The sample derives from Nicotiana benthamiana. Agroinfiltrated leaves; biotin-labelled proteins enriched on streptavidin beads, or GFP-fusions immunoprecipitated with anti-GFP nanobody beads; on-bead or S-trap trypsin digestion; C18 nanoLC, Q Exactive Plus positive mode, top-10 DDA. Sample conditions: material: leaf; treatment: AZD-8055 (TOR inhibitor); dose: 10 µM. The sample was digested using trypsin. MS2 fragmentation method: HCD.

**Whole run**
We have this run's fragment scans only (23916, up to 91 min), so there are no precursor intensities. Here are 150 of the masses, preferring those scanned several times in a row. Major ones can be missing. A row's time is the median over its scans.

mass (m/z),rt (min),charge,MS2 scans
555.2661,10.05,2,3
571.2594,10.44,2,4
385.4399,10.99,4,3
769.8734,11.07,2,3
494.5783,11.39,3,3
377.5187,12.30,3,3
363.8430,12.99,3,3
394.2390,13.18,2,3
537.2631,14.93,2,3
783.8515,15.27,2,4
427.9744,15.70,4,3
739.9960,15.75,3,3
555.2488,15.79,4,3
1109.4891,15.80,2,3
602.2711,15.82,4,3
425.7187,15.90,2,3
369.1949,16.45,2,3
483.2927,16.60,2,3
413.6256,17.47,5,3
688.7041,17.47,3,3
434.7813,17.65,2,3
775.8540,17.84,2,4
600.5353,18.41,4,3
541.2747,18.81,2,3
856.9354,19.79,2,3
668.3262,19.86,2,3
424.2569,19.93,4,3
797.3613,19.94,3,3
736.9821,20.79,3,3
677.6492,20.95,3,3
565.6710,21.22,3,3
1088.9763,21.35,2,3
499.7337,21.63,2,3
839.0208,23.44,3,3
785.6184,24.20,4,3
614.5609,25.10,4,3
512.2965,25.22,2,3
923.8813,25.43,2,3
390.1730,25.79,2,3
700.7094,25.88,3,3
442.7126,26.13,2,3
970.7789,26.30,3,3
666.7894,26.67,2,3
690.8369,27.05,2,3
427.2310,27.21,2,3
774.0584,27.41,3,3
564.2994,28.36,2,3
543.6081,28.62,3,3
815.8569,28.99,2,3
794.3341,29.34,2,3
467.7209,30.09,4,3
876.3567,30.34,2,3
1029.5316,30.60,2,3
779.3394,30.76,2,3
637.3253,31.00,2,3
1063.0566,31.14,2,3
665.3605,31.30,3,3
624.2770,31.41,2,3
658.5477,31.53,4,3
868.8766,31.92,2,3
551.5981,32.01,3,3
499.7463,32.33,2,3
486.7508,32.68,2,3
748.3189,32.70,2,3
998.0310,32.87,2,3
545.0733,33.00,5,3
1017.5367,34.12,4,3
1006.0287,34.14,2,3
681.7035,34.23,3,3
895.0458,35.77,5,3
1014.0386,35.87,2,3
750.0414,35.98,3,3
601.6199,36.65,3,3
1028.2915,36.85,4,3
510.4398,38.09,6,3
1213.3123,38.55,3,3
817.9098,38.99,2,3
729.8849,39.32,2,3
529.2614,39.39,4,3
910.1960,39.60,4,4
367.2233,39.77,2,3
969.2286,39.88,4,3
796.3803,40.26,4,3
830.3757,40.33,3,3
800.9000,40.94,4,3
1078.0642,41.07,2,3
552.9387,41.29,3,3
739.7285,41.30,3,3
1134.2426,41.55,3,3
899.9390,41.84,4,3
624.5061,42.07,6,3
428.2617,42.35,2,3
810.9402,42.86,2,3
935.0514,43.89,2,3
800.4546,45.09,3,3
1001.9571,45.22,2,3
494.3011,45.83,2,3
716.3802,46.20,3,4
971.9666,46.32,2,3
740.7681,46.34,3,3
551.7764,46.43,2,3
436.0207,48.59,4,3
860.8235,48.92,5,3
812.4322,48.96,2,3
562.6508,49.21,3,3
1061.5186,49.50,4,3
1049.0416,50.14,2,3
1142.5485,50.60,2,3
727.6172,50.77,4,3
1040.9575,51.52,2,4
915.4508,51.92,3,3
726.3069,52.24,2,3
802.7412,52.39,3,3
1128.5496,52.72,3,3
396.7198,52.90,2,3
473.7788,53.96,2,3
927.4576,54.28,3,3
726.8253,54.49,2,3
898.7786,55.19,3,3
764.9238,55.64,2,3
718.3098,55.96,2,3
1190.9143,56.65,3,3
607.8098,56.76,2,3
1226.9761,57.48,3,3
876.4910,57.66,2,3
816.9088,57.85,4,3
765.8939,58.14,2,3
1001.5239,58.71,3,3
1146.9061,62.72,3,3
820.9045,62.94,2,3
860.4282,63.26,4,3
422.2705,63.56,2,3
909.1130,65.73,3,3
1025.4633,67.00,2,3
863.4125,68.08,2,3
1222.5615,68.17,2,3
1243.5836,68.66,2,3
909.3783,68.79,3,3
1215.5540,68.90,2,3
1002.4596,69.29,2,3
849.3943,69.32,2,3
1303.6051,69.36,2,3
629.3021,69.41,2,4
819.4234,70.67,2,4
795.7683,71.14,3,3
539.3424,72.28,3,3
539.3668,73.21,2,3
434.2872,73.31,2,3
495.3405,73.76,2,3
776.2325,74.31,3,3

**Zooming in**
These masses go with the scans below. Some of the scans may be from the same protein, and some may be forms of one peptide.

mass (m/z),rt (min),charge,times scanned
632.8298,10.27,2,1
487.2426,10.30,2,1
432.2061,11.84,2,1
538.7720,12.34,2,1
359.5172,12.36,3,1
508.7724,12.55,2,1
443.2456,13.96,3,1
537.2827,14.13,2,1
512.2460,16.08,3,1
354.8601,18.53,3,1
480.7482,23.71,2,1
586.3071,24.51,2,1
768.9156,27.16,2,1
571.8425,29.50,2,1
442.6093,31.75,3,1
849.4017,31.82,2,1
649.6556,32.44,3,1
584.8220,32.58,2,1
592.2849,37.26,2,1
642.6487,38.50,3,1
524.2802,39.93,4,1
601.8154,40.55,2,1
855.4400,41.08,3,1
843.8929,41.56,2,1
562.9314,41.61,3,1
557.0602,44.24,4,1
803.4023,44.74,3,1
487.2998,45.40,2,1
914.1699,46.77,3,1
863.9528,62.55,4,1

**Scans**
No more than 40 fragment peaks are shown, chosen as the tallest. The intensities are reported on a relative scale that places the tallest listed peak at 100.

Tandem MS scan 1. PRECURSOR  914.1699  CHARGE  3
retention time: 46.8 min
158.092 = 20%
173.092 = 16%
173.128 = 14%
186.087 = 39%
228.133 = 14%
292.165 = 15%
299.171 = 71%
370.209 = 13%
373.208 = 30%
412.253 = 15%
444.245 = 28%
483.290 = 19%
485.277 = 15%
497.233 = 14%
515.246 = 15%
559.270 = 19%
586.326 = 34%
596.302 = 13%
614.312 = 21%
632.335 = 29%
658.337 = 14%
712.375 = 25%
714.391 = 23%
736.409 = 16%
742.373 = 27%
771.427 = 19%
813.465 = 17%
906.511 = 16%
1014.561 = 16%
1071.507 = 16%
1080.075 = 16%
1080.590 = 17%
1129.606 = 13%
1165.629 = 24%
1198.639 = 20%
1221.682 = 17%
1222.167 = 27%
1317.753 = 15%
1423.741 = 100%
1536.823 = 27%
Annotation:
  373.21 y3+ +PEK
  444.25 y4+ +A
  559.27 y5+ +D
  658.34 y6+ +V
  771.43 y7+ +L
  1198.64 y11+
  1423.74 y13+ +PQ
  712.38 y13++
  1536.82 y14+ +L
  1014.56 y18++
  1080.08 y19++ +M
  1129.61 y20++ +V
  1221.68 y22++ +LA
  186.09 b2+ +NA
  299.17 b3+ +I
  412.25 b4+ +L
  483.29 b5+ +A
  1317.75 b12+
  158.09 a2+
  292.17 YK internal
Call: NAILAVMSIYKLPQGEQLLVDAPEK
Confidence in the match: very high, 99%

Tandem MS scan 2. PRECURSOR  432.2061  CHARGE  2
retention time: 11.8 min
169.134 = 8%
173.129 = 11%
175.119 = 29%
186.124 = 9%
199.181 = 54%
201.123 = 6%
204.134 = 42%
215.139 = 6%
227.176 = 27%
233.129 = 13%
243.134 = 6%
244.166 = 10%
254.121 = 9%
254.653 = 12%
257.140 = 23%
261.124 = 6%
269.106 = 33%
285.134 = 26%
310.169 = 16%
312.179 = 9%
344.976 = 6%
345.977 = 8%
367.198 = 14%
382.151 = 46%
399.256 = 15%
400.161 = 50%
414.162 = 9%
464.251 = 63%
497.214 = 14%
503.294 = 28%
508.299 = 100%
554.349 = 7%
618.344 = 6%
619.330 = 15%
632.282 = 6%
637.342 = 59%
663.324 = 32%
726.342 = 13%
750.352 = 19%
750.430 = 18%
Annotation:
  204.13 y2+ +GK
  367.20 y3+ +Y
  464.25 y4+ +P
  726.34 y6+ +FD
  285.13 b2+ +HF
  400.16 b3+ +D
  497.21 b4+ +P
  186.12 y2-H2O+
  382.15 b3-H2O+
  257.14 a2+
Call: HFDPYGK
Confidence in the match: very high, 98%

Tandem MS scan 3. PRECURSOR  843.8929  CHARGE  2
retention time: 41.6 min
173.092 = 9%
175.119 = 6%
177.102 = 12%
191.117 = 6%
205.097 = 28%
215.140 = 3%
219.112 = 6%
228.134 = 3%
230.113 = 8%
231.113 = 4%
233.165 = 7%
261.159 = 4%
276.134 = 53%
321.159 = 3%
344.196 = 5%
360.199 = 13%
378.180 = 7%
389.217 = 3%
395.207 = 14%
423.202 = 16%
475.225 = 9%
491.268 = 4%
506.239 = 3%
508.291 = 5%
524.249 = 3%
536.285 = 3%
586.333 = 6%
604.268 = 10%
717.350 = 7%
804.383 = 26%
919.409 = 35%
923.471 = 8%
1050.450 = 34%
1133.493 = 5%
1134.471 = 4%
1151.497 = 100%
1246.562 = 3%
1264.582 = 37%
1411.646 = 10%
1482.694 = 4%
Annotation:
  175.12 y1+ +R
  360.20 y3+ +AN
  475.23 y4+ +D
  604.27 y5+ +E
  717.35 y6+ +L
  804.38 y7+ +S
  919.41 y8+ +D
  1050.45 y9+ +M
  1151.50 y10+ +T
  1264.58 y11+ +I
  1411.65 y12+ +F
  1482.69 y13+ +A
  205.10 b2+ +GF
  276.13 b3+ +A
  423.20 b4+ +F
  536.29 b5+ +I
  1133.49 y10-H2O+
  1134.47 y10-NH3+
  1246.56 y11-H2O+
  177.10 a2+
  395.21 a4+
  508.29 a5+
  191.12 FA-CO internal
  215.14 IT internal
  219.11 FA internal
  233.17 FI-CO internal
  261.16 FI internal
Call: GFAFITMDSLEDANR
Confidence in the match: very high, 99%

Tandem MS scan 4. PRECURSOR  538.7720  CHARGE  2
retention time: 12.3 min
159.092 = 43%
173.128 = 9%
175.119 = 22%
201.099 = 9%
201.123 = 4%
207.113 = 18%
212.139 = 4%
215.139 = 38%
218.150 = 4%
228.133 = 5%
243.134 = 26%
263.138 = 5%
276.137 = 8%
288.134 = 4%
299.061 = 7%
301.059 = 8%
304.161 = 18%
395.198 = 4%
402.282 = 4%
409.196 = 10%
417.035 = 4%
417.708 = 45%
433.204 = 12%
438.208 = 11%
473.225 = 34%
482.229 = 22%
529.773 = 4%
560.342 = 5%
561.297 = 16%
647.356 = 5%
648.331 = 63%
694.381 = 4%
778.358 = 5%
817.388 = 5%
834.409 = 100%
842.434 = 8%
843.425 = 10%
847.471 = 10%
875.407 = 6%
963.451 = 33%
Annotation:
  175.12 y1+ +R
  304.16 y2+ +E
  433.20 y3+ +E
  561.30 y4+ +K
  648.33 y5+ +S
  834.41 y6+ +W
  417.71 y6++
  963.45 y7+ +E
  482.23 y7++
  243.13 b2+ +IE
  817.39 y6-NH3+
  409.20 y6-NH3++
  473.23 y7-H2O++
  215.14 a2+
  159.09 immonium W
Call: IEWSKEER
Confidence in the match: very high, 99%

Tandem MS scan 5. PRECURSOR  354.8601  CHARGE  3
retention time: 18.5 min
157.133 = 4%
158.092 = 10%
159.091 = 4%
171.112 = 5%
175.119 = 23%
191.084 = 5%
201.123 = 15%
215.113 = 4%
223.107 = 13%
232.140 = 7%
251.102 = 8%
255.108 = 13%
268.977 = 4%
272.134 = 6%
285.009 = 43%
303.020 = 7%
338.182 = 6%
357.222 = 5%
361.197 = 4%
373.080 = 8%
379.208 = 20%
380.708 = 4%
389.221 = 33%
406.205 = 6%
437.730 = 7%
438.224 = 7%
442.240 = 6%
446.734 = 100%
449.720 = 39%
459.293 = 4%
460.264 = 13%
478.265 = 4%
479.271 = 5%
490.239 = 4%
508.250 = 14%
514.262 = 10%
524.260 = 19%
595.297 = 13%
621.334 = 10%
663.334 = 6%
Annotation:
  175.12 y1+ +R
  232.14 y2+ +G
  379.21 y3+ +F
  508.25 y4+ +E
  621.33 y5+ +I
  389.22 y6++ +R
  446.73 y7++ +D
  171.11 b2+ +GL
  442.24 b4+ +DR
  158.09 y1-NH3+
  215.11 y2-NH3+
  361.20 y3-H2O+
  490.24 y4-H2O+
  380.71 y6-NH3++
  437.73 y7-H2O++
  438.22 y7-NH3++
  272.13 DR internal
  514.26 DRIE internal
Call: GLDRIEFGR
Confidence in the match: very high, 99%

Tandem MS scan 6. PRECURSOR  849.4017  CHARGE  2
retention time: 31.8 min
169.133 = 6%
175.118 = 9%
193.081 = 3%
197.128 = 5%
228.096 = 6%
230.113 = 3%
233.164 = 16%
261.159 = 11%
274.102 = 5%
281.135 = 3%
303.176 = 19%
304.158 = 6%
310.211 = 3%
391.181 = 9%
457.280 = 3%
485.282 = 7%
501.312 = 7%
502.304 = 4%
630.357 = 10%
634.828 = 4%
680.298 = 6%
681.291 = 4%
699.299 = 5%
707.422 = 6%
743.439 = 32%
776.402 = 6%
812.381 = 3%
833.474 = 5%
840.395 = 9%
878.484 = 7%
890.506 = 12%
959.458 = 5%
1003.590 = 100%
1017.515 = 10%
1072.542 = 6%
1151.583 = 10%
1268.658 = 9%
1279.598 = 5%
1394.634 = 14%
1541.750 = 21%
Annotation:
  175.12 y1+ +R
  303.18 y2+ +Q
  680.30 y5+ +FDD
  1017.52 b9+
  1279.60 b11+ +FD
  1394.63 b12+ +D
  840.40 parent-NH3++
Call: RPPGYAFIDFDDQR isolated at M+1
Confidence in the match: low, 45%
Not ruled out: RPPGYAFIDFDDQ[Deamidated]R - very low, 5%; something else - low, 50%
The extra dalton could be deamidation or an isotope peak.

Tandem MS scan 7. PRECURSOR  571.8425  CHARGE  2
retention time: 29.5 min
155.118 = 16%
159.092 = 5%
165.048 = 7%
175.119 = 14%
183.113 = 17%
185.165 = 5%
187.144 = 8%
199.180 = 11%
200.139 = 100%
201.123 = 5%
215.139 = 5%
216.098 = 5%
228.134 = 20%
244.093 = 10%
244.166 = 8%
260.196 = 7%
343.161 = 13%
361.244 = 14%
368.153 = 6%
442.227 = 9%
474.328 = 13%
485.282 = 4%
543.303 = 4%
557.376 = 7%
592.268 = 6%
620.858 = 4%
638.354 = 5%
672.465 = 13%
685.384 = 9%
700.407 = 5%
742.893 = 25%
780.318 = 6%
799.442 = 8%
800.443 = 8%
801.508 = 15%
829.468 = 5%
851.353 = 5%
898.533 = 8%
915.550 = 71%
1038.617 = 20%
Annotation:
  260.20 y2+ +LK
  361.24 y3+ +T
  474.33 y4+ +L
  672.47 y6+ +VV
  801.51 y7+ +E
  915.55 y8+ +N
  228.13 b2+ +NI
  200.14 a2+
  187.14 LT-CO internal
  215.14 LT internal
  216.10 NE-CO internal
  244.09 NE internal
  343.16 NEV internal
  442.23 NEVV internal
Call: NINEVVLTLK
Confidence in the match: very high, 99%

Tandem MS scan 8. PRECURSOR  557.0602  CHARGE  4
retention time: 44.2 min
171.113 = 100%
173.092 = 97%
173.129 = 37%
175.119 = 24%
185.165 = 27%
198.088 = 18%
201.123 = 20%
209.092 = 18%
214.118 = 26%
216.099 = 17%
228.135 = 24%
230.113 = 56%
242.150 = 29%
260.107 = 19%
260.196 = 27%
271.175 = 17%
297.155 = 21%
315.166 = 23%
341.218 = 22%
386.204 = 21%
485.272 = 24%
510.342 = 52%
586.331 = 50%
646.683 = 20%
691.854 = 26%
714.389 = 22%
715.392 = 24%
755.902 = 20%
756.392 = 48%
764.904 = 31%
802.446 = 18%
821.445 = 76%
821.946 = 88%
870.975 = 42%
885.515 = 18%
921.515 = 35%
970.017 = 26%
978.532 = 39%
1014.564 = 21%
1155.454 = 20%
Annotation:
  260.20 y2+ +IK
  510.34 y4+ +HI
  885.52 y7+ +FLD
  1014.56 y8+ +E
  764.90 y12++
  821.45 y13++ +I
  870.98 y14++ +V
  921.52 y15++ +T
  978.53 y16++ +N
  171.11 b2+ +VA
  485.27 b5+ +VNT
  755.90 y12-H2O++
  756.39 y12-NH3++
  970.02 y16-NH3++
  173.13 TV-CO internal
  198.09 NT-H2O internal
  201.12 TV internal
  214.12 VN internal
  216.10 NT internal
  242.15 IQ internal
  297.16 VNT-H2O internal
  315.17 VNT internal
  341.22 VIQ internal
  386.20 AVNT internal
  821.95 y13++ isotope
Call: VAVNTVIQEEKEFLDHIIK
Confidence in the match: very high, 99%

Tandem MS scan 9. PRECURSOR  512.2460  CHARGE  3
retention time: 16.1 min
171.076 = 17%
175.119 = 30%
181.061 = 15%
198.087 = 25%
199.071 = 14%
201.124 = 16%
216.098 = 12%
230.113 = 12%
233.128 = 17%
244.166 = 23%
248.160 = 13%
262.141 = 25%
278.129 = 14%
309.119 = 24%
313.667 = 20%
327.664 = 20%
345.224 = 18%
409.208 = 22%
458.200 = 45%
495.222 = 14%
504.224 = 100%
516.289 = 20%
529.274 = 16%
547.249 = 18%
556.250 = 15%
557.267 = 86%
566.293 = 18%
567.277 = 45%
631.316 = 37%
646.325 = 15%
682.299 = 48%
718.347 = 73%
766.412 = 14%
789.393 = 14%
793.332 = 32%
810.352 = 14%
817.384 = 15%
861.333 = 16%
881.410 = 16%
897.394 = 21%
Annotation:
  175.12 y1+ +R
  345.22 y3+ +GL
  516.29 y5+ +GN
  631.32 y6+ +N[Deamidated]
  718.35 y7+ +S
  881.41 y8+ +Y
  458.20 b4+
  557.27 b5+ +V
  327.66 b6++ +P
  817.38 b7+ +Y
  529.27 a5+
  789.39 a7+
Call: GRDEVPYSN[Deamidated]GNGLR
Confidence in the match: high, 95%

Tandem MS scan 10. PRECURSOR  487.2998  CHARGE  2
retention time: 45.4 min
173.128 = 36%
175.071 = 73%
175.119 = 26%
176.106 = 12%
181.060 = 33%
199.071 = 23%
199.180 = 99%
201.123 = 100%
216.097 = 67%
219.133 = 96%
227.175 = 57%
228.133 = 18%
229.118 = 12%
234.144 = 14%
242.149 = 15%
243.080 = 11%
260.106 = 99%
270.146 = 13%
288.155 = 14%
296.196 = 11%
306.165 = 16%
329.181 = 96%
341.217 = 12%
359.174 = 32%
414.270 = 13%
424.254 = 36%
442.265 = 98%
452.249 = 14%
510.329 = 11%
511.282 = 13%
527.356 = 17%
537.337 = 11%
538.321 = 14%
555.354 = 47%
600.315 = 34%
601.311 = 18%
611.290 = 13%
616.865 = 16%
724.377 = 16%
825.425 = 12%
Annotation:
  219.13 y2+ +SL
  306.17 y3+ +S
  227.18 b2+ +LI
  442.27 b4+ +SQ
  555.35 b5+ +I
  201.12 y2-H2O+
  288.16 y3-H2O+
  296.20 b3-H2O+
  424.25 b4-H2O+
  537.34 b5-H2O+
  538.32 b5-NH3+
  199.18 a2+
  414.27 a4+
  527.36 a5+
  175.07 SS internal
  216.10 SQ internal
  242.15 QI internal
  329.18 ISQ internal
Call: LISQIISSL
Confidence in the match: very high, 99%

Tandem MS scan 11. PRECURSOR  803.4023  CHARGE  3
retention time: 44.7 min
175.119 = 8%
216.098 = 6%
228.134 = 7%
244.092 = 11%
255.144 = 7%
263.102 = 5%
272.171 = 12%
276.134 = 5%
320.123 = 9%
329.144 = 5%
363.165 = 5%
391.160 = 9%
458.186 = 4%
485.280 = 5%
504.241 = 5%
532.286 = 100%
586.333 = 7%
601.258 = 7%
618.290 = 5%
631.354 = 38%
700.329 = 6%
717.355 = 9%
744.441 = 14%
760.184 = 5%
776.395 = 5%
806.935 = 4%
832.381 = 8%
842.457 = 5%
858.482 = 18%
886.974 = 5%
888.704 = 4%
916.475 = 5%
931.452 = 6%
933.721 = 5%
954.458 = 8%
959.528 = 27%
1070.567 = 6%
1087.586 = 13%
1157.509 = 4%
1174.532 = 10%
Annotation:
  175.12 y1+ +R
  272.17 y2+ +P
  532.29 y4+ +PY
  631.35 y5+ +V
  744.44 y6+ +L
  858.48 y7+ +N
  959.53 y8+ +T
  1087.59 y9+ +Q
  263.10 b2+ +FD
  320.12 b3+ +G
  391.16 b4+ +A
  504.24 b5+ +L
  618.29 b6+ +N
  717.36 b7+ +V
  832.38 b8+ +D
  931.45 b9+ +V
  1174.53 b11+ +NE
  255.14 y2-NH3+
  1070.57 y9-NH3+
  601.26 b6-NH3+
  700.33 b7-NH3+
  1157.51 b11-NH3+
  363.17 a4+
  216.10 TN internal
  228.13 LN internal
  244.09 NE internal
  276.13 FQ internal
  329.14 NVD internal
  458.19 DVNE internal
Call: FDGALNVDVNEFQTNLVPYPR
Confidence in the match: very high, 99%

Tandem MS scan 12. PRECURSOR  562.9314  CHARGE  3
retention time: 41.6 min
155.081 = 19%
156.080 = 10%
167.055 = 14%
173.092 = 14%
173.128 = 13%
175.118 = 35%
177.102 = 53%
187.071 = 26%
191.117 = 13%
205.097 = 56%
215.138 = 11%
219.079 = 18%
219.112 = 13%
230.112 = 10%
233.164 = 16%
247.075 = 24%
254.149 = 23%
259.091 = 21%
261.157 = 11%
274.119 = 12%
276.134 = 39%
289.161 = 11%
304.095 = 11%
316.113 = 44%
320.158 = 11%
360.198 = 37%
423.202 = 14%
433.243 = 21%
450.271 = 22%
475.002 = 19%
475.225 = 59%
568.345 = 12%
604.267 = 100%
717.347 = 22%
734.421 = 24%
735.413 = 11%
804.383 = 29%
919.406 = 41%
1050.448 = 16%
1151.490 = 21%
The same neutral mass as scan 3, in a different charge state and at about the same time. Recurring here: scan 3's y3+, y4+, y5+, y6+, y7+, y8+, y9+ and y10+.
Annotation:
  175.12 y1+ +R
  289.16 y2+ +N
  360.20 y3+ +A
  475.23 y4+ +D
  604.27 y5+ +E
  717.35 y6+ +L
  804.38 y7+ +S
  919.41 y8+ +D
  1050.45 y9+ +M
  1151.49 y10+ +T
  205.10 b2+ +GF
  276.13 b3+ +A
  423.20 b4+ +F
  177.10 a2+
  187.07 DA internal
  191.12 FA-CO internal
  215.14 IT internal
  219.08 MD-CO internal
  219.11 FA internal
  233.16 FI-CO internal
  247.08 MD internal
  261.16 FI internal
  316.11 EDA internal
  433.24 AFIT internal
Call: GFAFITMDSLEDANR
Confidence in the match: very high, 99%

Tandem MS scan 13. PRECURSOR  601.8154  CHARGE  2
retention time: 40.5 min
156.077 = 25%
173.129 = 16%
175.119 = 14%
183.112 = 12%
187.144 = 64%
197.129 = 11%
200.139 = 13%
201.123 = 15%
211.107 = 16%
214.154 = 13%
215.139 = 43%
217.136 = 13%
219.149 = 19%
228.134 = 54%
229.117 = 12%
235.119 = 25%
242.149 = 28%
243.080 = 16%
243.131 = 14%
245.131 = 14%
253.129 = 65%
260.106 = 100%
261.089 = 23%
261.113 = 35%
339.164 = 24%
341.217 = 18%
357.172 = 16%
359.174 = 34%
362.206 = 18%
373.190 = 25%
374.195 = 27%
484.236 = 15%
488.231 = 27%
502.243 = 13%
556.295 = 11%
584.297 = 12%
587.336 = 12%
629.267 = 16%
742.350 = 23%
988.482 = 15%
Annotation:
  156.08 y1+ +H
  253.13 y2+ +P
  629.27 y5+ +NFD
  742.35 y6+ +I
  988.48 y8+ +FV
  215.14 b2+ +TL
  362.21 b3+ +F
  235.12 y2-H2O+
  197.13 b2-H2O+
  187.14 a2+
Call: TLFVINFDPH
Confidence in the match: very high, 99%

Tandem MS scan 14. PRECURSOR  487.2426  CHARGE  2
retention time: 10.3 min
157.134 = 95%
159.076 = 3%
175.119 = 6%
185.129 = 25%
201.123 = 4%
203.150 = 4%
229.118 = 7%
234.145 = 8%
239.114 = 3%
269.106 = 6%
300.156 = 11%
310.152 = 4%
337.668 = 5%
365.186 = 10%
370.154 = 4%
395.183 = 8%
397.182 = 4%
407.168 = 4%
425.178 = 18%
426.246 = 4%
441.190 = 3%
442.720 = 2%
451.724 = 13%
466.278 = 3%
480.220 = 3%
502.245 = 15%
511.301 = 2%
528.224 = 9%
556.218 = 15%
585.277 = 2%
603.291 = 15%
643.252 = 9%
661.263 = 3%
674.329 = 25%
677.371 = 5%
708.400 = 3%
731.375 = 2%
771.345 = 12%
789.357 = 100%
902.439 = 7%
Annotation:
  234.15 y2+ +SK
  365.19 y3+ +M
  502.25 y4+ +H
  603.29 y5+ +T
  674.33 y6+ +A
  337.67 y6++
  789.36 y7+ +D
  395.18 y7++
  902.44 y8+ +L
  451.72 y8++
  185.13 b2+ +AL
  300.16 b3+ +D
  585.28 y5-H2O+
  771.35 y7-H2O+
  442.72 y8-H2O++
  157.13 a2+
  201.12 LD-CO internal
  229.12 LD internal
  239.11 TH internal
  269.11 HM internal
  310.15 ATH internal
  370.15 THM internal
  425.18 DATH internal
  441.19 ATHM internal
Call: ALDATHMSK
Confidence in the match: very high, 99%

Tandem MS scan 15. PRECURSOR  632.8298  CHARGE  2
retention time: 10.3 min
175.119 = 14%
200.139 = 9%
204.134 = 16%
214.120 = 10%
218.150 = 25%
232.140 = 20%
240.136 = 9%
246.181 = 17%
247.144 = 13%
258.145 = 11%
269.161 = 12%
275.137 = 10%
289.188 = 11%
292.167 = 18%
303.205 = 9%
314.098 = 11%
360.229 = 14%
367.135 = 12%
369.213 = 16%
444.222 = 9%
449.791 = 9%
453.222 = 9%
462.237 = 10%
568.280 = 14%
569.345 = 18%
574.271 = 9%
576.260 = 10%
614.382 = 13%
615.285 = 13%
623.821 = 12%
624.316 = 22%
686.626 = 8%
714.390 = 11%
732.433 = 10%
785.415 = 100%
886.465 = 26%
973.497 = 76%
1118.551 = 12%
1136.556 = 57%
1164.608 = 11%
Annotation:
  218.15 y2+ +AK
  289.19 y3+ +A
  360.23 y4+ +A
  785.42 y8+
  886.47 y9+ +T
  973.50 y10+ +S
  1136.56 y11+ +Y
  292.17 b2+ +KY
  453.22 b8++
  1118.55 b11+ +AAA
  200.14 y2-H2O+
  275.14 b2-NH3+
  462.24 b4-H2O+
  444.22 b8-H2O++
  623.82 parent-H2O++
  624.32 parent-NH3++
  214.12 AAA internal
Call: KYSTPEQAAAAK
Confidence in the match: very high, 99%

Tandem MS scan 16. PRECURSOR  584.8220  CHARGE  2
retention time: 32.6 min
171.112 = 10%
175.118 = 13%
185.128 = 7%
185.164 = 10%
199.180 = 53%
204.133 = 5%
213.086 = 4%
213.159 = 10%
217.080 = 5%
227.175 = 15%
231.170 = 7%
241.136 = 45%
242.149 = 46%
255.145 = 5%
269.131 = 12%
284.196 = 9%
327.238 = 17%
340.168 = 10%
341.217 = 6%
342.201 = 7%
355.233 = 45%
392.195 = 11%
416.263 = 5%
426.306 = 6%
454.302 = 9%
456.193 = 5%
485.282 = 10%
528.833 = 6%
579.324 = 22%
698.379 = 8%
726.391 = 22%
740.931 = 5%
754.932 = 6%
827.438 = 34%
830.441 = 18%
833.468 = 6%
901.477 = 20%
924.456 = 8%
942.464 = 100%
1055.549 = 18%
Annotation:
  175.12 y1+ +R
  416.26 y3+ +QI
  579.32 y4+ +Y
  726.39 y5+ +F
  827.44 y6+ +T
  942.46 y7+ +D
  1055.55 y8+ +L
  227.18 b2+ +LL
  342.20 b3+ +D
  924.46 y7-H2O+
  199.18 a2+
  217.08 DT internal
  242.15 QI internal
Call: LLDTFYQIR
Confidence in the match: very high, 99%

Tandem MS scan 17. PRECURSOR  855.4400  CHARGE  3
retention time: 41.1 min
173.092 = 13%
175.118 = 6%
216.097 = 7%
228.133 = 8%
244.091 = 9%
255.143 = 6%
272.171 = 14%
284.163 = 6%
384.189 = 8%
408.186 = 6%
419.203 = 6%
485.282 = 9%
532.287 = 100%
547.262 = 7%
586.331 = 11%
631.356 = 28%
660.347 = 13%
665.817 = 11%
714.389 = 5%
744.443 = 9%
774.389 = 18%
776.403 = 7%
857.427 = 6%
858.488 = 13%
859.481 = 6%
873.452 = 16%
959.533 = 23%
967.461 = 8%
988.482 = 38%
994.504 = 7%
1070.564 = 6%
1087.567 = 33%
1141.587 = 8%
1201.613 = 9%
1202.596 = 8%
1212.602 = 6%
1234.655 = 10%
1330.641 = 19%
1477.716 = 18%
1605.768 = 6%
Against scan 11, the neutral mass is about 156.11 Da heavier. Recurring here: scan 11's y1+, y2+, y4+, y5+, y6+, y7+ and y8+. Shifted by that mass: scan 11's b2+ to 419.20 (b3+ here), b4+ to 547.26 (b5+ here), b5+ to 660.35 (b6+ here), b6+ to 774.39 (b7+ here), b7+ to 873.45 (b8+ here).
Annotation:
  175.12 y1+ +R
  272.17 y2+ +P
  532.29 y4+ +PY
  631.36 y5+ +V
  744.44 y6+ +L
  858.49 y7+ +N
  959.53 y8+ +T
  1234.66 y10+ +FQ
  419.20 b3+ +RFD
  547.26 b5+ +GA
  660.35 b6+ +L
  774.39 b7+ +N
  873.45 b8+ +V
  988.48 b9+ +D
  1087.57 b10+ +V
  1201.61 b11+ +N
  1330.64 b12+ +E
  665.82 b12++
  1477.72 b13+ +F
  1605.77 b14+ +Q
  967.46 b17++ +TNL
  255.14 y2-NH3+
  1070.56 y9-NH3+
  216.10 TN internal
  228.13 LN internal
  244.09 NE internal
Call: RFDGALNVDVNEFQTNLVPYPR
Confidence in the match: high, 90%

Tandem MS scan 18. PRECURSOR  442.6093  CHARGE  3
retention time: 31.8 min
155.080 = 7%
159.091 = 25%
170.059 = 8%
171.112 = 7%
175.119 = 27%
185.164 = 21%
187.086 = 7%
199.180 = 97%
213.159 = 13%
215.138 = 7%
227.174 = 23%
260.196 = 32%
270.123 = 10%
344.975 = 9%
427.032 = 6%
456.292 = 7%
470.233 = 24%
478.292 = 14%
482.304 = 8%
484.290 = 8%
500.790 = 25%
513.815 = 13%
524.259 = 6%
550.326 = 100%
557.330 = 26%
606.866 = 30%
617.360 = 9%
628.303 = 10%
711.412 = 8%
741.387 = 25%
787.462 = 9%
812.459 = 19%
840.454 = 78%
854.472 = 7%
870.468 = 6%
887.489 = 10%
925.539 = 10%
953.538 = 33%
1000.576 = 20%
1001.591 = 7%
Annotation:
  260.20 y2+ +LK
  887.49 y7+
  1000.58 y8+ +L
  500.79 y8++
  550.33 y9++ +V
  606.87 y10++ +I
  227.17 b2+ +LI
  870.47 y7-NH3+
  199.18 a2+
  185.16 IV-CO internal
  213.16 IV internal
Call: LIVLDRLNELK
Confidence in the match: high, 95%

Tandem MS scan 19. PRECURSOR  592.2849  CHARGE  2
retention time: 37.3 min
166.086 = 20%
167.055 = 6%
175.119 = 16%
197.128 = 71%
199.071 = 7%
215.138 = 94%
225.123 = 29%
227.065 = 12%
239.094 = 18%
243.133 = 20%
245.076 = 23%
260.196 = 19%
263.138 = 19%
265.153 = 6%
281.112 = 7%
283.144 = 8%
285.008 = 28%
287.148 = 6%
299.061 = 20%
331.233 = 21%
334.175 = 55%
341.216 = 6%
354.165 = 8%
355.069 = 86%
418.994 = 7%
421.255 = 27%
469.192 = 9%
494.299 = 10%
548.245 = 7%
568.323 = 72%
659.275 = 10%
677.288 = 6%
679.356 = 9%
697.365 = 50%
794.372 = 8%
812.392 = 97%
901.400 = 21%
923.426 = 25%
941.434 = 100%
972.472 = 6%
Annotation:
  166.09 y1+ +F
  265.15 y2+ +V
  421.26 y3+ +R
  568.32 y4+ +F
  697.37 y5+ +E
  812.39 y6+ +D
  941.43 y7+ +E
  243.13 b2+ +EL
  679.36 y5-H2O+
  923.43 y7-H2O+
  225.12 b2-H2O+
  354.17 b3-H2O+
  469.19 b4-H2O+
  901.40 b7-H2O+
  215.14 a2+
  227.07 ED-H2O internal
  245.08 ED internal
  548.25 DEFR internal
Call: ELEDEFRVF
Confidence in the match: very high, 99%

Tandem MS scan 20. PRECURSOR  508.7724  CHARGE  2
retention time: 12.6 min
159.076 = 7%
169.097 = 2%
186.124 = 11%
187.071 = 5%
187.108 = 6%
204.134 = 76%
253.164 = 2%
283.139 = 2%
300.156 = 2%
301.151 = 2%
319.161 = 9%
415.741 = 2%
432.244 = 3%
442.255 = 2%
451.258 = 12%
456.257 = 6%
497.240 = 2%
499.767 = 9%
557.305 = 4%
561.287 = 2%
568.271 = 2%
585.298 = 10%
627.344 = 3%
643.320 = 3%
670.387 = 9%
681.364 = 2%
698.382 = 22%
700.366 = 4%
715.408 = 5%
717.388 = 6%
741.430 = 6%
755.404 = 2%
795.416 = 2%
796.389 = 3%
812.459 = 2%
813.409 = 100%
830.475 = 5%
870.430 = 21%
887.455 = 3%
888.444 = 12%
Annotation:
  204.13 y2+ +GK
  319.16 y3+ +D
  432.24 y4+ +I
  561.29 y5+ +E
  717.39 y6+ +R
  830.48 y7+ +I
  415.74 y7++
  451.26 y8++ +A
  187.07 b2+ +DA
  300.16 b3+ +I
  456.26 b4+ +R
  585.30 b5+ +E
  698.38 b6+ +I
  813.41 b7+ +D
  870.43 b8+ +G
  186.12 y2-H2O+
  187.11 y2-NH3+
  301.15 y3-H2O+
  700.37 y6-NH3+
  812.46 y7-H2O+
  442.26 y8-H2O++
  568.27 b5-NH3+
  796.39 b7-NH3+
  159.08 a2+
  557.31 a5+
  670.39 a6+
  499.77 parent-H2O++
Call: DAIREIDGK
Confidence in the match: moderate, 65%
Not ruled out: DAIRELDGK - very low, 30%
I/L variants: identical fragment masses.

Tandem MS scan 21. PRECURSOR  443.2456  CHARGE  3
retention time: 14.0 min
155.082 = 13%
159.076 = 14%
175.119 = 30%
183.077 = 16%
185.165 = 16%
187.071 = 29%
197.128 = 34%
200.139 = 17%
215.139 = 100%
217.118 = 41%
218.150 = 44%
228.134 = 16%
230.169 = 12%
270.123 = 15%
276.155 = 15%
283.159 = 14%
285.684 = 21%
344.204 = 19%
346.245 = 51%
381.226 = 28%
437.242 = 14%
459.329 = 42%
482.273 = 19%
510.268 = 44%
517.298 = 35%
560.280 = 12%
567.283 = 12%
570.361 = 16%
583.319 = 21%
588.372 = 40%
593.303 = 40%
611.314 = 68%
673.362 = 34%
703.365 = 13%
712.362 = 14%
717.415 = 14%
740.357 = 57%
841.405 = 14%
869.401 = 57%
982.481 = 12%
Annotation:
  218.15 y2+ +AK
  346.25 y3+ +K
  459.33 y4+ +I
  230.17 y4++
  588.37 y5+ +E
  717.42 y6+ +E
  381.23 b3+ +[Gln->pyro-Glu]-QLR
  510.27 b4+ +E
  611.31 b5+ +T
  740.36 b6+ +E
  869.40 b7+ +E
  982.48 b8+ +I
  200.14 y2-H2O+
  570.36 y5-H2O+
  285.68 y5-H2O++
  593.30 b5-H2O+
  197.13 a2+
  482.27 a4+
  583.32 a5+
  712.36 a6+
  841.41 a7+
  437.24 parent-H2O+++
Call: [Gln->pyro-Glu]-QLRETEEIKAK
Confidence in the match: very high, 99%

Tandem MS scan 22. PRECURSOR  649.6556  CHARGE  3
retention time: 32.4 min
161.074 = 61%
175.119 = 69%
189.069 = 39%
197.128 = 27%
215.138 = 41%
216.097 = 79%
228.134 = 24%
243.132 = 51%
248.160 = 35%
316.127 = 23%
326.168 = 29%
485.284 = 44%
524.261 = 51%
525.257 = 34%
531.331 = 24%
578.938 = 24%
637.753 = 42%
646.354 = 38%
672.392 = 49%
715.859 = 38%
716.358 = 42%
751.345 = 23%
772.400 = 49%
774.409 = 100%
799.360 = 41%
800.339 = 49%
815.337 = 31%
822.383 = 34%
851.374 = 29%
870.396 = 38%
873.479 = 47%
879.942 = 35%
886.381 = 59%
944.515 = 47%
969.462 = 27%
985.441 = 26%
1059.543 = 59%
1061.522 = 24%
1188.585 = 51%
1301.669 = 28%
Annotation:
  175.12 y1+ +R
  646.35 y5+
  774.41 y6+ +Q
  873.48 y7+ +V
  944.52 y8+ +A
  1059.54 y9+ +D
  1188.59 y10+ +E
  1301.67 y11+ +L
  715.86 y12++ +E
  772.40 y13++ +L
  879.94 y15++ +SQ
  189.07 b2+ +GM
  870.40 b8-H2O+
  161.07 a2+
  215.14 LE-CO internal
  216.10 SQ internal
  228.13 VQ internal
  243.13 LE internal
  716.36 y12++ isotope
Call: GMSQLELEDAVQDDLKR
Confidence in the match: very high, 99%

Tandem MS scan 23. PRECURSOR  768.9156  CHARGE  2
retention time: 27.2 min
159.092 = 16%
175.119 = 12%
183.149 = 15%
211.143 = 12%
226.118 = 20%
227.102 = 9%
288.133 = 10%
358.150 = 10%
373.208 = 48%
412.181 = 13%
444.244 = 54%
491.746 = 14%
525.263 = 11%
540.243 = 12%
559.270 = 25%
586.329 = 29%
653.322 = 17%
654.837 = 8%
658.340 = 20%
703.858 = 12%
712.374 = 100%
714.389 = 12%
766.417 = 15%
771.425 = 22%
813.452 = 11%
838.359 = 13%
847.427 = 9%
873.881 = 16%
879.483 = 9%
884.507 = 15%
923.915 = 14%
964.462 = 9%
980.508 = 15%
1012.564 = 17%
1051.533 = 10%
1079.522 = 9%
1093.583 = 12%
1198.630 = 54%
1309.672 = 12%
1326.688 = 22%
Relative to scan 1, this peptide measures about 1203.67 Da lighter. The peaks in common include scan 1's y3+, y4+, y5+, y6+, y7+, y11+ and y13++.
Annotation:
  373.21 y3+ +PEK
  444.24 y4+ +A
  559.27 y5+ +D
  658.34 y6+ +V
  771.43 y7+ +L
  884.51 y8+ +L
  1012.56 y9+ +Q
  1198.63 y11+ +GE
  1326.69 y12+ +Q
  712.37 y13++ +P
  211.14 b2+ +LP
  525.26 b5+ +QGE
  653.32 b6+ +Q
  1093.58 b10+
  1309.67 y12-NH3+
  654.84 y12-H2O++
  703.86 y13-NH3++
  183.15 a2+
  226.12 PQ internal
  227.10 PE internal
  412.18 PQGE internal
  540.24 PQGEQ internal
Call: LPQGEQLLVDAPEK
Confidence in the match: very high, 99%

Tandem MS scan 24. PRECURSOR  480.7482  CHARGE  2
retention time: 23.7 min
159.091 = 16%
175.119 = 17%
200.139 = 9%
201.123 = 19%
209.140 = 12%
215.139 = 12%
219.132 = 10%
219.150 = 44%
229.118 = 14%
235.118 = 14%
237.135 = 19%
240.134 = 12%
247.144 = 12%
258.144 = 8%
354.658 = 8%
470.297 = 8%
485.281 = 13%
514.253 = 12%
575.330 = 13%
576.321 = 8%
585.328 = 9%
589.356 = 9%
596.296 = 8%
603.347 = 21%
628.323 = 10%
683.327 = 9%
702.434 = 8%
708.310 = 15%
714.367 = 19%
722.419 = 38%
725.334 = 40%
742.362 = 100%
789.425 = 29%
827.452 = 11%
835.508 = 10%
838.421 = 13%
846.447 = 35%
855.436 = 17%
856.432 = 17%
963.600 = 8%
Annotation:
  219.13 y2+ +LS
  603.35 y5+ +RVE
  789.43 y6+ +W
  846.45 y7+ +G
  514.25 b4+
  742.36 b6+ +VE
  855.44 b7+ +L
  201.12 y2-H2O+
  585.33 y5-H2O+
  596.30 b5-NH3+
  725.33 b6-NH3+
  838.42 b7-NH3+
  714.37 a6+
  827.45 a7+
  229.12 VE internal
  159.09 immonium W
  856.43 b7+ isotope
Call: NGWRVELS
Confidence in the match: very high, 99%

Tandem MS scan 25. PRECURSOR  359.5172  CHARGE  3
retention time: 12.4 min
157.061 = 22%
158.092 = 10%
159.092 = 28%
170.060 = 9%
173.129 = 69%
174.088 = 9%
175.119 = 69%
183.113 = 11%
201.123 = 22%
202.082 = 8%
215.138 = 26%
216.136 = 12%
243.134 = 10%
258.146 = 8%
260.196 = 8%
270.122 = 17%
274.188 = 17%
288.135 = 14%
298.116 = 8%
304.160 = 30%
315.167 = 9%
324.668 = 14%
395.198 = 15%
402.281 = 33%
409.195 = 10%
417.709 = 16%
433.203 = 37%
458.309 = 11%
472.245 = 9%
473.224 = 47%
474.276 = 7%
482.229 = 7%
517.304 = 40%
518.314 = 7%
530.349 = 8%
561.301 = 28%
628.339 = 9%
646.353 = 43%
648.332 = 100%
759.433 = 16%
The same neutral mass as scan 4, in a different charge state and at about the same time. The peaks in common include that scan's b2+, y1+, y2+, y3+, y4+, y5+, y6++ and y7++.
Annotation:
  175.12 y1+ +R
  304.16 y2+ +E
  433.20 y3+ +E
  561.30 y4+ +K
  648.33 y5+ +S
  324.67 y5++
  417.71 y6++ +W
  482.23 y7++ +E
  243.13 b2+ +IE
  158.09 y1-NH3+
  409.20 y6-NH3++
  473.22 y7-H2O++
  215.14 a2+
  216.14 SK internal
  258.15 KE internal
  159.09 immonium W
Call: IEWSKEER
Confidence in the match: very high, 99%

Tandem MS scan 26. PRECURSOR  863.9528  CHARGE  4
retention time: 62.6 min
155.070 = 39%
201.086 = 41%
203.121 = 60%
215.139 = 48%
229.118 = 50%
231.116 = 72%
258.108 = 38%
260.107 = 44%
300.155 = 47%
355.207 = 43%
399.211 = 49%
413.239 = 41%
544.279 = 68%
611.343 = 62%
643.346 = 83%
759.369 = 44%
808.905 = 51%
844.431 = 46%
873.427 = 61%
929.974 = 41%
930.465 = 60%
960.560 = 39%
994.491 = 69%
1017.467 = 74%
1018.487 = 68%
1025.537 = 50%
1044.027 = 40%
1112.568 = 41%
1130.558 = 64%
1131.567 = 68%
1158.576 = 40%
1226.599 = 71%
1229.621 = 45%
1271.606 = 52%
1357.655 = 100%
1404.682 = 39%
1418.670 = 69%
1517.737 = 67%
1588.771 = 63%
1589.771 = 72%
Annotation:
  399.21 y3+ +SHR
  1017.47 y8+
  1130.56 y9+ +L
  1229.62 y10+ +V
  1517.74 y13+ +NSS
  759.37 y13++
  808.91 y14++ +V
  873.43 y15++ +E
  929.97 y16++ +I
  994.49 y17++ +E
  1044.03 y18++ +V
  231.12 b2+ +VM
  544.28 b5+ +IAE
  643.35 b6+ +V
  203.12 a2+
  201.09 AE internal
  215.14 TI internal
  229.12 EV internal
  300.16 AEV internal
  413.24 IAEV internal
  611.34 PTIAID internal
  1131.57 y9+ isotope
Call: VMIAEVPTIAIDLVEIEVNSSVLNDEFISHR
Confidence in the match: high, 90%

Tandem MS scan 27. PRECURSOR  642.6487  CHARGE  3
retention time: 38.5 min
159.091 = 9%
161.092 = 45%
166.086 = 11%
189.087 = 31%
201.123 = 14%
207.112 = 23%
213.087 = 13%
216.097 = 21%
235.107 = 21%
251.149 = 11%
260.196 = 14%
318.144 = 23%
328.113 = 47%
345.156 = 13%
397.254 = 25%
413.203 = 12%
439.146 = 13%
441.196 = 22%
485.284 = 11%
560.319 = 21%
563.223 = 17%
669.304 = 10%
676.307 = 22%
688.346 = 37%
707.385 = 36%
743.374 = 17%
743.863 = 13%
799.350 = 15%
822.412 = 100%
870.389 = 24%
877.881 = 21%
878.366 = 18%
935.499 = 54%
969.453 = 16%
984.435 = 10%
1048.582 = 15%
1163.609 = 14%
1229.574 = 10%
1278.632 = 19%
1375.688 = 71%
Annotation:
  260.20 y2+ +LK
  397.25 y3+ +H
  560.32 y4+ +Y
  707.39 y5+ +F
  822.41 y6+ +D
  935.50 y7+ +I
  1048.58 y8+ +L
  1163.61 y9+ +D
  1278.63 y10+ +D
  1375.69 y11+ +P
  688.35 y11++
  189.09 b2+ +TS
  743.37 y12-H2O++
  743.86 y12-NH3++
  318.14 b3-H2O+
  161.09 a2+
  207.11 SF-CO internal
  213.09 PD internal
  216.10 SQ internal
  235.11 SF internal
  251.15 HL internal
  328.11 PDD internal
  441.20 PDDL internal
  563.22 DFYH internal
  669.30 PDDLID internal
Call: TSFSQPDDLIDFYHLK
Confidence in the match: very high, 99%

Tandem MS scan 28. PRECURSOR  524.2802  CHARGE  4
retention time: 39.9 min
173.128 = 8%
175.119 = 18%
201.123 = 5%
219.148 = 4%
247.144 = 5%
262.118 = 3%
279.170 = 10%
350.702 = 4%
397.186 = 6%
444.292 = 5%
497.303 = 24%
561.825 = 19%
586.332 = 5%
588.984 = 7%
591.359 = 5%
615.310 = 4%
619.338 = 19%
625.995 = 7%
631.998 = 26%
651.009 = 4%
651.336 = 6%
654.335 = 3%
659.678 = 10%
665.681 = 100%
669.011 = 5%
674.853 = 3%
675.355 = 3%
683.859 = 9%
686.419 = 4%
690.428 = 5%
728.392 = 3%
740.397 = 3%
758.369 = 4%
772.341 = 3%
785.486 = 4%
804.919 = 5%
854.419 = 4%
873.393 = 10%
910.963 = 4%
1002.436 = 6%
Annotation:
  175.12 y1+ +R
  444.29 y4+ +GVI
  591.36 y5+ +F
  690.43 y6+ +V
  497.30 y8++ +FR
  561.83 y9++ +E
  619.34 y10++ +D
  683.86 y11++ +E
  740.40 y12++ +L
  804.92 y13++ +E
  588.98 y14+++ +R
  632.00 y15+++ +E
  665.68 y16+++ +T
  201.12 b2+ +VT
  615.31 b5+ +ERE
  728.39 b6+ +L
  854.42 b14++
  674.85 y11-H2O++
  173.13 a2+
  219.15 VF-CO internal
  247.14 VF internal
  675.36 y11-H2O++ isotope
Call: VTERELEDEFRVFGVIR
Confidence in the match: very high, 99%

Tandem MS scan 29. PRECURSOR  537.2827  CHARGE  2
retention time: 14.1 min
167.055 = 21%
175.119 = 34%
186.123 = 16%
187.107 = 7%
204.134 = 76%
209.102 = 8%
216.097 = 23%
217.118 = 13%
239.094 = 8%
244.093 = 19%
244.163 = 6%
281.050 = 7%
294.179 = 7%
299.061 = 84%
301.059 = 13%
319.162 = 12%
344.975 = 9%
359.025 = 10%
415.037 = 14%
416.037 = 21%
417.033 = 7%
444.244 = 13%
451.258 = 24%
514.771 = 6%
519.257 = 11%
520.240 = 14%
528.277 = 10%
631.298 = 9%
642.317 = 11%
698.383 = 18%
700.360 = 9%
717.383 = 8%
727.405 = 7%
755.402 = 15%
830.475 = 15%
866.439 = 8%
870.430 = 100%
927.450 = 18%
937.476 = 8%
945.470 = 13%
Annotation:
  204.13 y2+ +GK
  319.16 y3+ +D
  717.38 y6+ +REI
  830.48 y7+ +I
  451.26 y8++ +A
  244.09 b2+ +[Carbamidomethyl]-DA
  642.32 b5+ +IRE
  755.40 b6+ +I
  870.43 b7+ +D
  927.45 b8+ +G
  186.12 y2-H2O+
  187.11 y2-NH3+
  700.36 y6-NH3+
  216.10 a2+
  727.41 a6+
  528.28 parent-H2O++
Call: [Carbamidomethyl]-DAIREIDGK
Confidence in the match: moderate, 70%
Not ruled out: [Carbamidomethyl]-DAIRELDGK - very low, 10%; D[Carbamidomethyl]AIREIDGK - very low, 10%

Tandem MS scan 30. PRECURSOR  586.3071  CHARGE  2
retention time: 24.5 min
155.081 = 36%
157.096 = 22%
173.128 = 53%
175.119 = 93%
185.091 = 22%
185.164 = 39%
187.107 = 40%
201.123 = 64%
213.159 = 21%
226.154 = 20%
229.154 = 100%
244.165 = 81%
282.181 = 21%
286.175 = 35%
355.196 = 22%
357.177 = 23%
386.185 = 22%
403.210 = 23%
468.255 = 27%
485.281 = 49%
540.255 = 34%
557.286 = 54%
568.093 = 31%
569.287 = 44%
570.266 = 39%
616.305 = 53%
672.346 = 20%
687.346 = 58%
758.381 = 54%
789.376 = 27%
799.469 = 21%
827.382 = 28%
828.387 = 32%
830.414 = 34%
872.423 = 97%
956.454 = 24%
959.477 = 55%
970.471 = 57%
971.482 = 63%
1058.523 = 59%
Annotation:
  244.17 y2+ +PK
  616.31 y5+ +GWE
  687.35 y6+ +A
  758.38 y7+ +A
  872.42 y8+ +N
  971.48 y9+ +V
  1058.52 y10+ +S
  201.12 b2+ +LS
  226.15 y2-H2O+
  355.20 y3-H2O+
  282.18 b3-H2O+
  173.13 a2+
Call: LSVNAAGWEPK
Confidence in the match: very high, 98%

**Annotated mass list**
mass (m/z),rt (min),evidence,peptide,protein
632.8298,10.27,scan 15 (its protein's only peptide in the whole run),KYSTPEQAAAAK,AT-hook motif nuclear-localized protein (A0A1U7VLL0) (rests on one peptide)
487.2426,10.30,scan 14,ALDATHMSK,Serine/arginine-rich splicing factor RS31 isoform X1 (A0A1S3XYU6)
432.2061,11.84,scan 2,HFDPYGK,Serine/arginine-rich splicing factor RS31 isoform X1 (A0A1S3XYU6)
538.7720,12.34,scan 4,IEWSKEER,Serine/arginine-rich splicing factor RS31 isoform X1 (A0A1S3XYU6)
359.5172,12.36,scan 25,IEWSKEER,Serine/arginine-rich splicing factor RS31 isoform X1 (A0A1S3XYU6)
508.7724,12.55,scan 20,DAIREIDGK (I or L uncertain),Serine/arginine-rich splicing factor RSZ22A isoform X1 (A0A1U7WZE9)
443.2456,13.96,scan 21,[Gln->pyro-Glu]-QLRETEEIKAK,Coatomer subunit beta (A0A1S4A0V0)
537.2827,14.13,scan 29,[Carbamidomethyl]-DAIREIDGK (site uncertain),Serine/arginine-rich splicing factor RSZ22A isoform X1 (A0A1U7WZE9)
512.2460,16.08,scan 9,GRDEVPYSN[Deamidated]GNGLR,Serine/arginine-rich splicing factor RSZ22A isoform X1 (A0A1U7WZE9)
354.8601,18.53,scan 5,GLDRIEFGR,Serine/arginine-rich splicing factor RS31 isoform X1 (A0A1S3XYU6)
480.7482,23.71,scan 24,NGWRVELS,Serine/arginine-rich splicing factor RSZ22A isoform X1 (A0A1U7WZE9)
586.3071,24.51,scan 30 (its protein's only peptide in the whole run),LSVNAAGWEPK,NF-X1-type zinc finger protein NFXL1 (A0A1U7VYN9) (rests on one peptide)
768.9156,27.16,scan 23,LPQGEQLLVDAPEK,Coatomer subunit beta (A0A1S4A0V0)
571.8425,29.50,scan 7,NINEVVLTLK,Coatomer subunit beta (A0A1S4A0V0)
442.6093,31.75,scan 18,LIVLDRLNELK,Coatomer subunit beta (A0A1S4A0V0)
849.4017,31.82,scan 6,RPPGYAFIDFDDQR isolated at M+1 (only a guess),"Serine/arginine-rich splicing factor RSZ22A isoform X1 (A0A1U7WZE9), if the peptide is right"
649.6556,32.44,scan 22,GMSQLELEDAVQDDLKR,Coatomer subunit beta (A0A1S4A0V0)
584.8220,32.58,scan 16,LLDTFYQIR,Coatomer subunit beta (A0A1S4A0V0)
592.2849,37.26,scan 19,ELEDEFRVF,Serine/arginine-rich splicing factor RSZ22A isoform X1 (A0A1U7WZE9)
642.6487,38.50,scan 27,TSFSQPDDLIDFYHLK,Coatomer subunit beta (A0A1S4A0V0)
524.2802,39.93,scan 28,VTERELEDEFRVFGVIR,Serine/arginine-rich splicing factor RSZ22A isoform X1 (A0A1U7WZE9)
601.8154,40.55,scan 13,TLFVINFDPH,Serine/arginine-rich splicing factor RS31 isoform X1 (A0A1S3XYU6)
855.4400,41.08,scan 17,RFDGALNVDVNEFQTNLVPYPR,TUA6
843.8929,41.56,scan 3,GFAFITMDSLEDANR,Serine/arginine-rich splicing factor SR45a isoform X1 (A0A1U7XM63)
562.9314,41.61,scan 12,GFAFITMDSLEDANR,Serine/arginine-rich splicing factor SR45a isoform X1 (A0A1U7XM63)
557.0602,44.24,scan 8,VAVNTVIQEEKEFLDHIIK,a variant or close relative of Coatomer subunit beta (A0A1S4A0V0)
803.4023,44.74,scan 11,FDGALNVDVNEFQTNLVPYPR,TUA6
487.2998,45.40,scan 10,LISQIISSL,a variant or close relative of TUA6
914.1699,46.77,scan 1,NAILAVMSIYKLPQGEQLLVDAPEK,a variant or close relative of Coatomer subunit beta (A0A1S4A0V0)
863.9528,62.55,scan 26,VMIAEVPTIAIDLVEIEVNSSVLNDEFISHR,"DNA-directed RNA polymerases II, IV and V subunit 3 (A0A1U7X4I6)"

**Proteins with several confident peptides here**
- Scans 1, 7, 8, 16, 18, 21, 22, 23 and 27: 9 peptides of Coatomer subunit beta (LOC107792487, A0A1S4A0V0, Nicotiana tabacum) or of its close relatives.
- Scans 2, 4, 5, 13, 14 and 25: 5 peptides of Serine/arginine-rich splicing factor RS31 isoform X1 (LOC107770246, A0A1S3XYU6, Nicotiana tabacum). These scans cover residues 54-62, 69-76, 96-105, 115-121 and 145-153 of its 353 residues.
- Scans 9, 19, 20, 24, 28 and 29: 5 peptides of Serine/arginine-rich splicing factor RSZ22A isoform X1 (LOC104229117, A0A1U7WZE9, Nicotiana sylvestris). These scans cover residues 28-44, 68-84 and 178-191 of its 198 residues. Scan 6 may belong here too.
- Scans 10, 11 and 17: 3 peptides of Tubulin alpha chain (TUA6, A0A0S0N5Y9, Nicotiana benthamiana) or of its close relatives.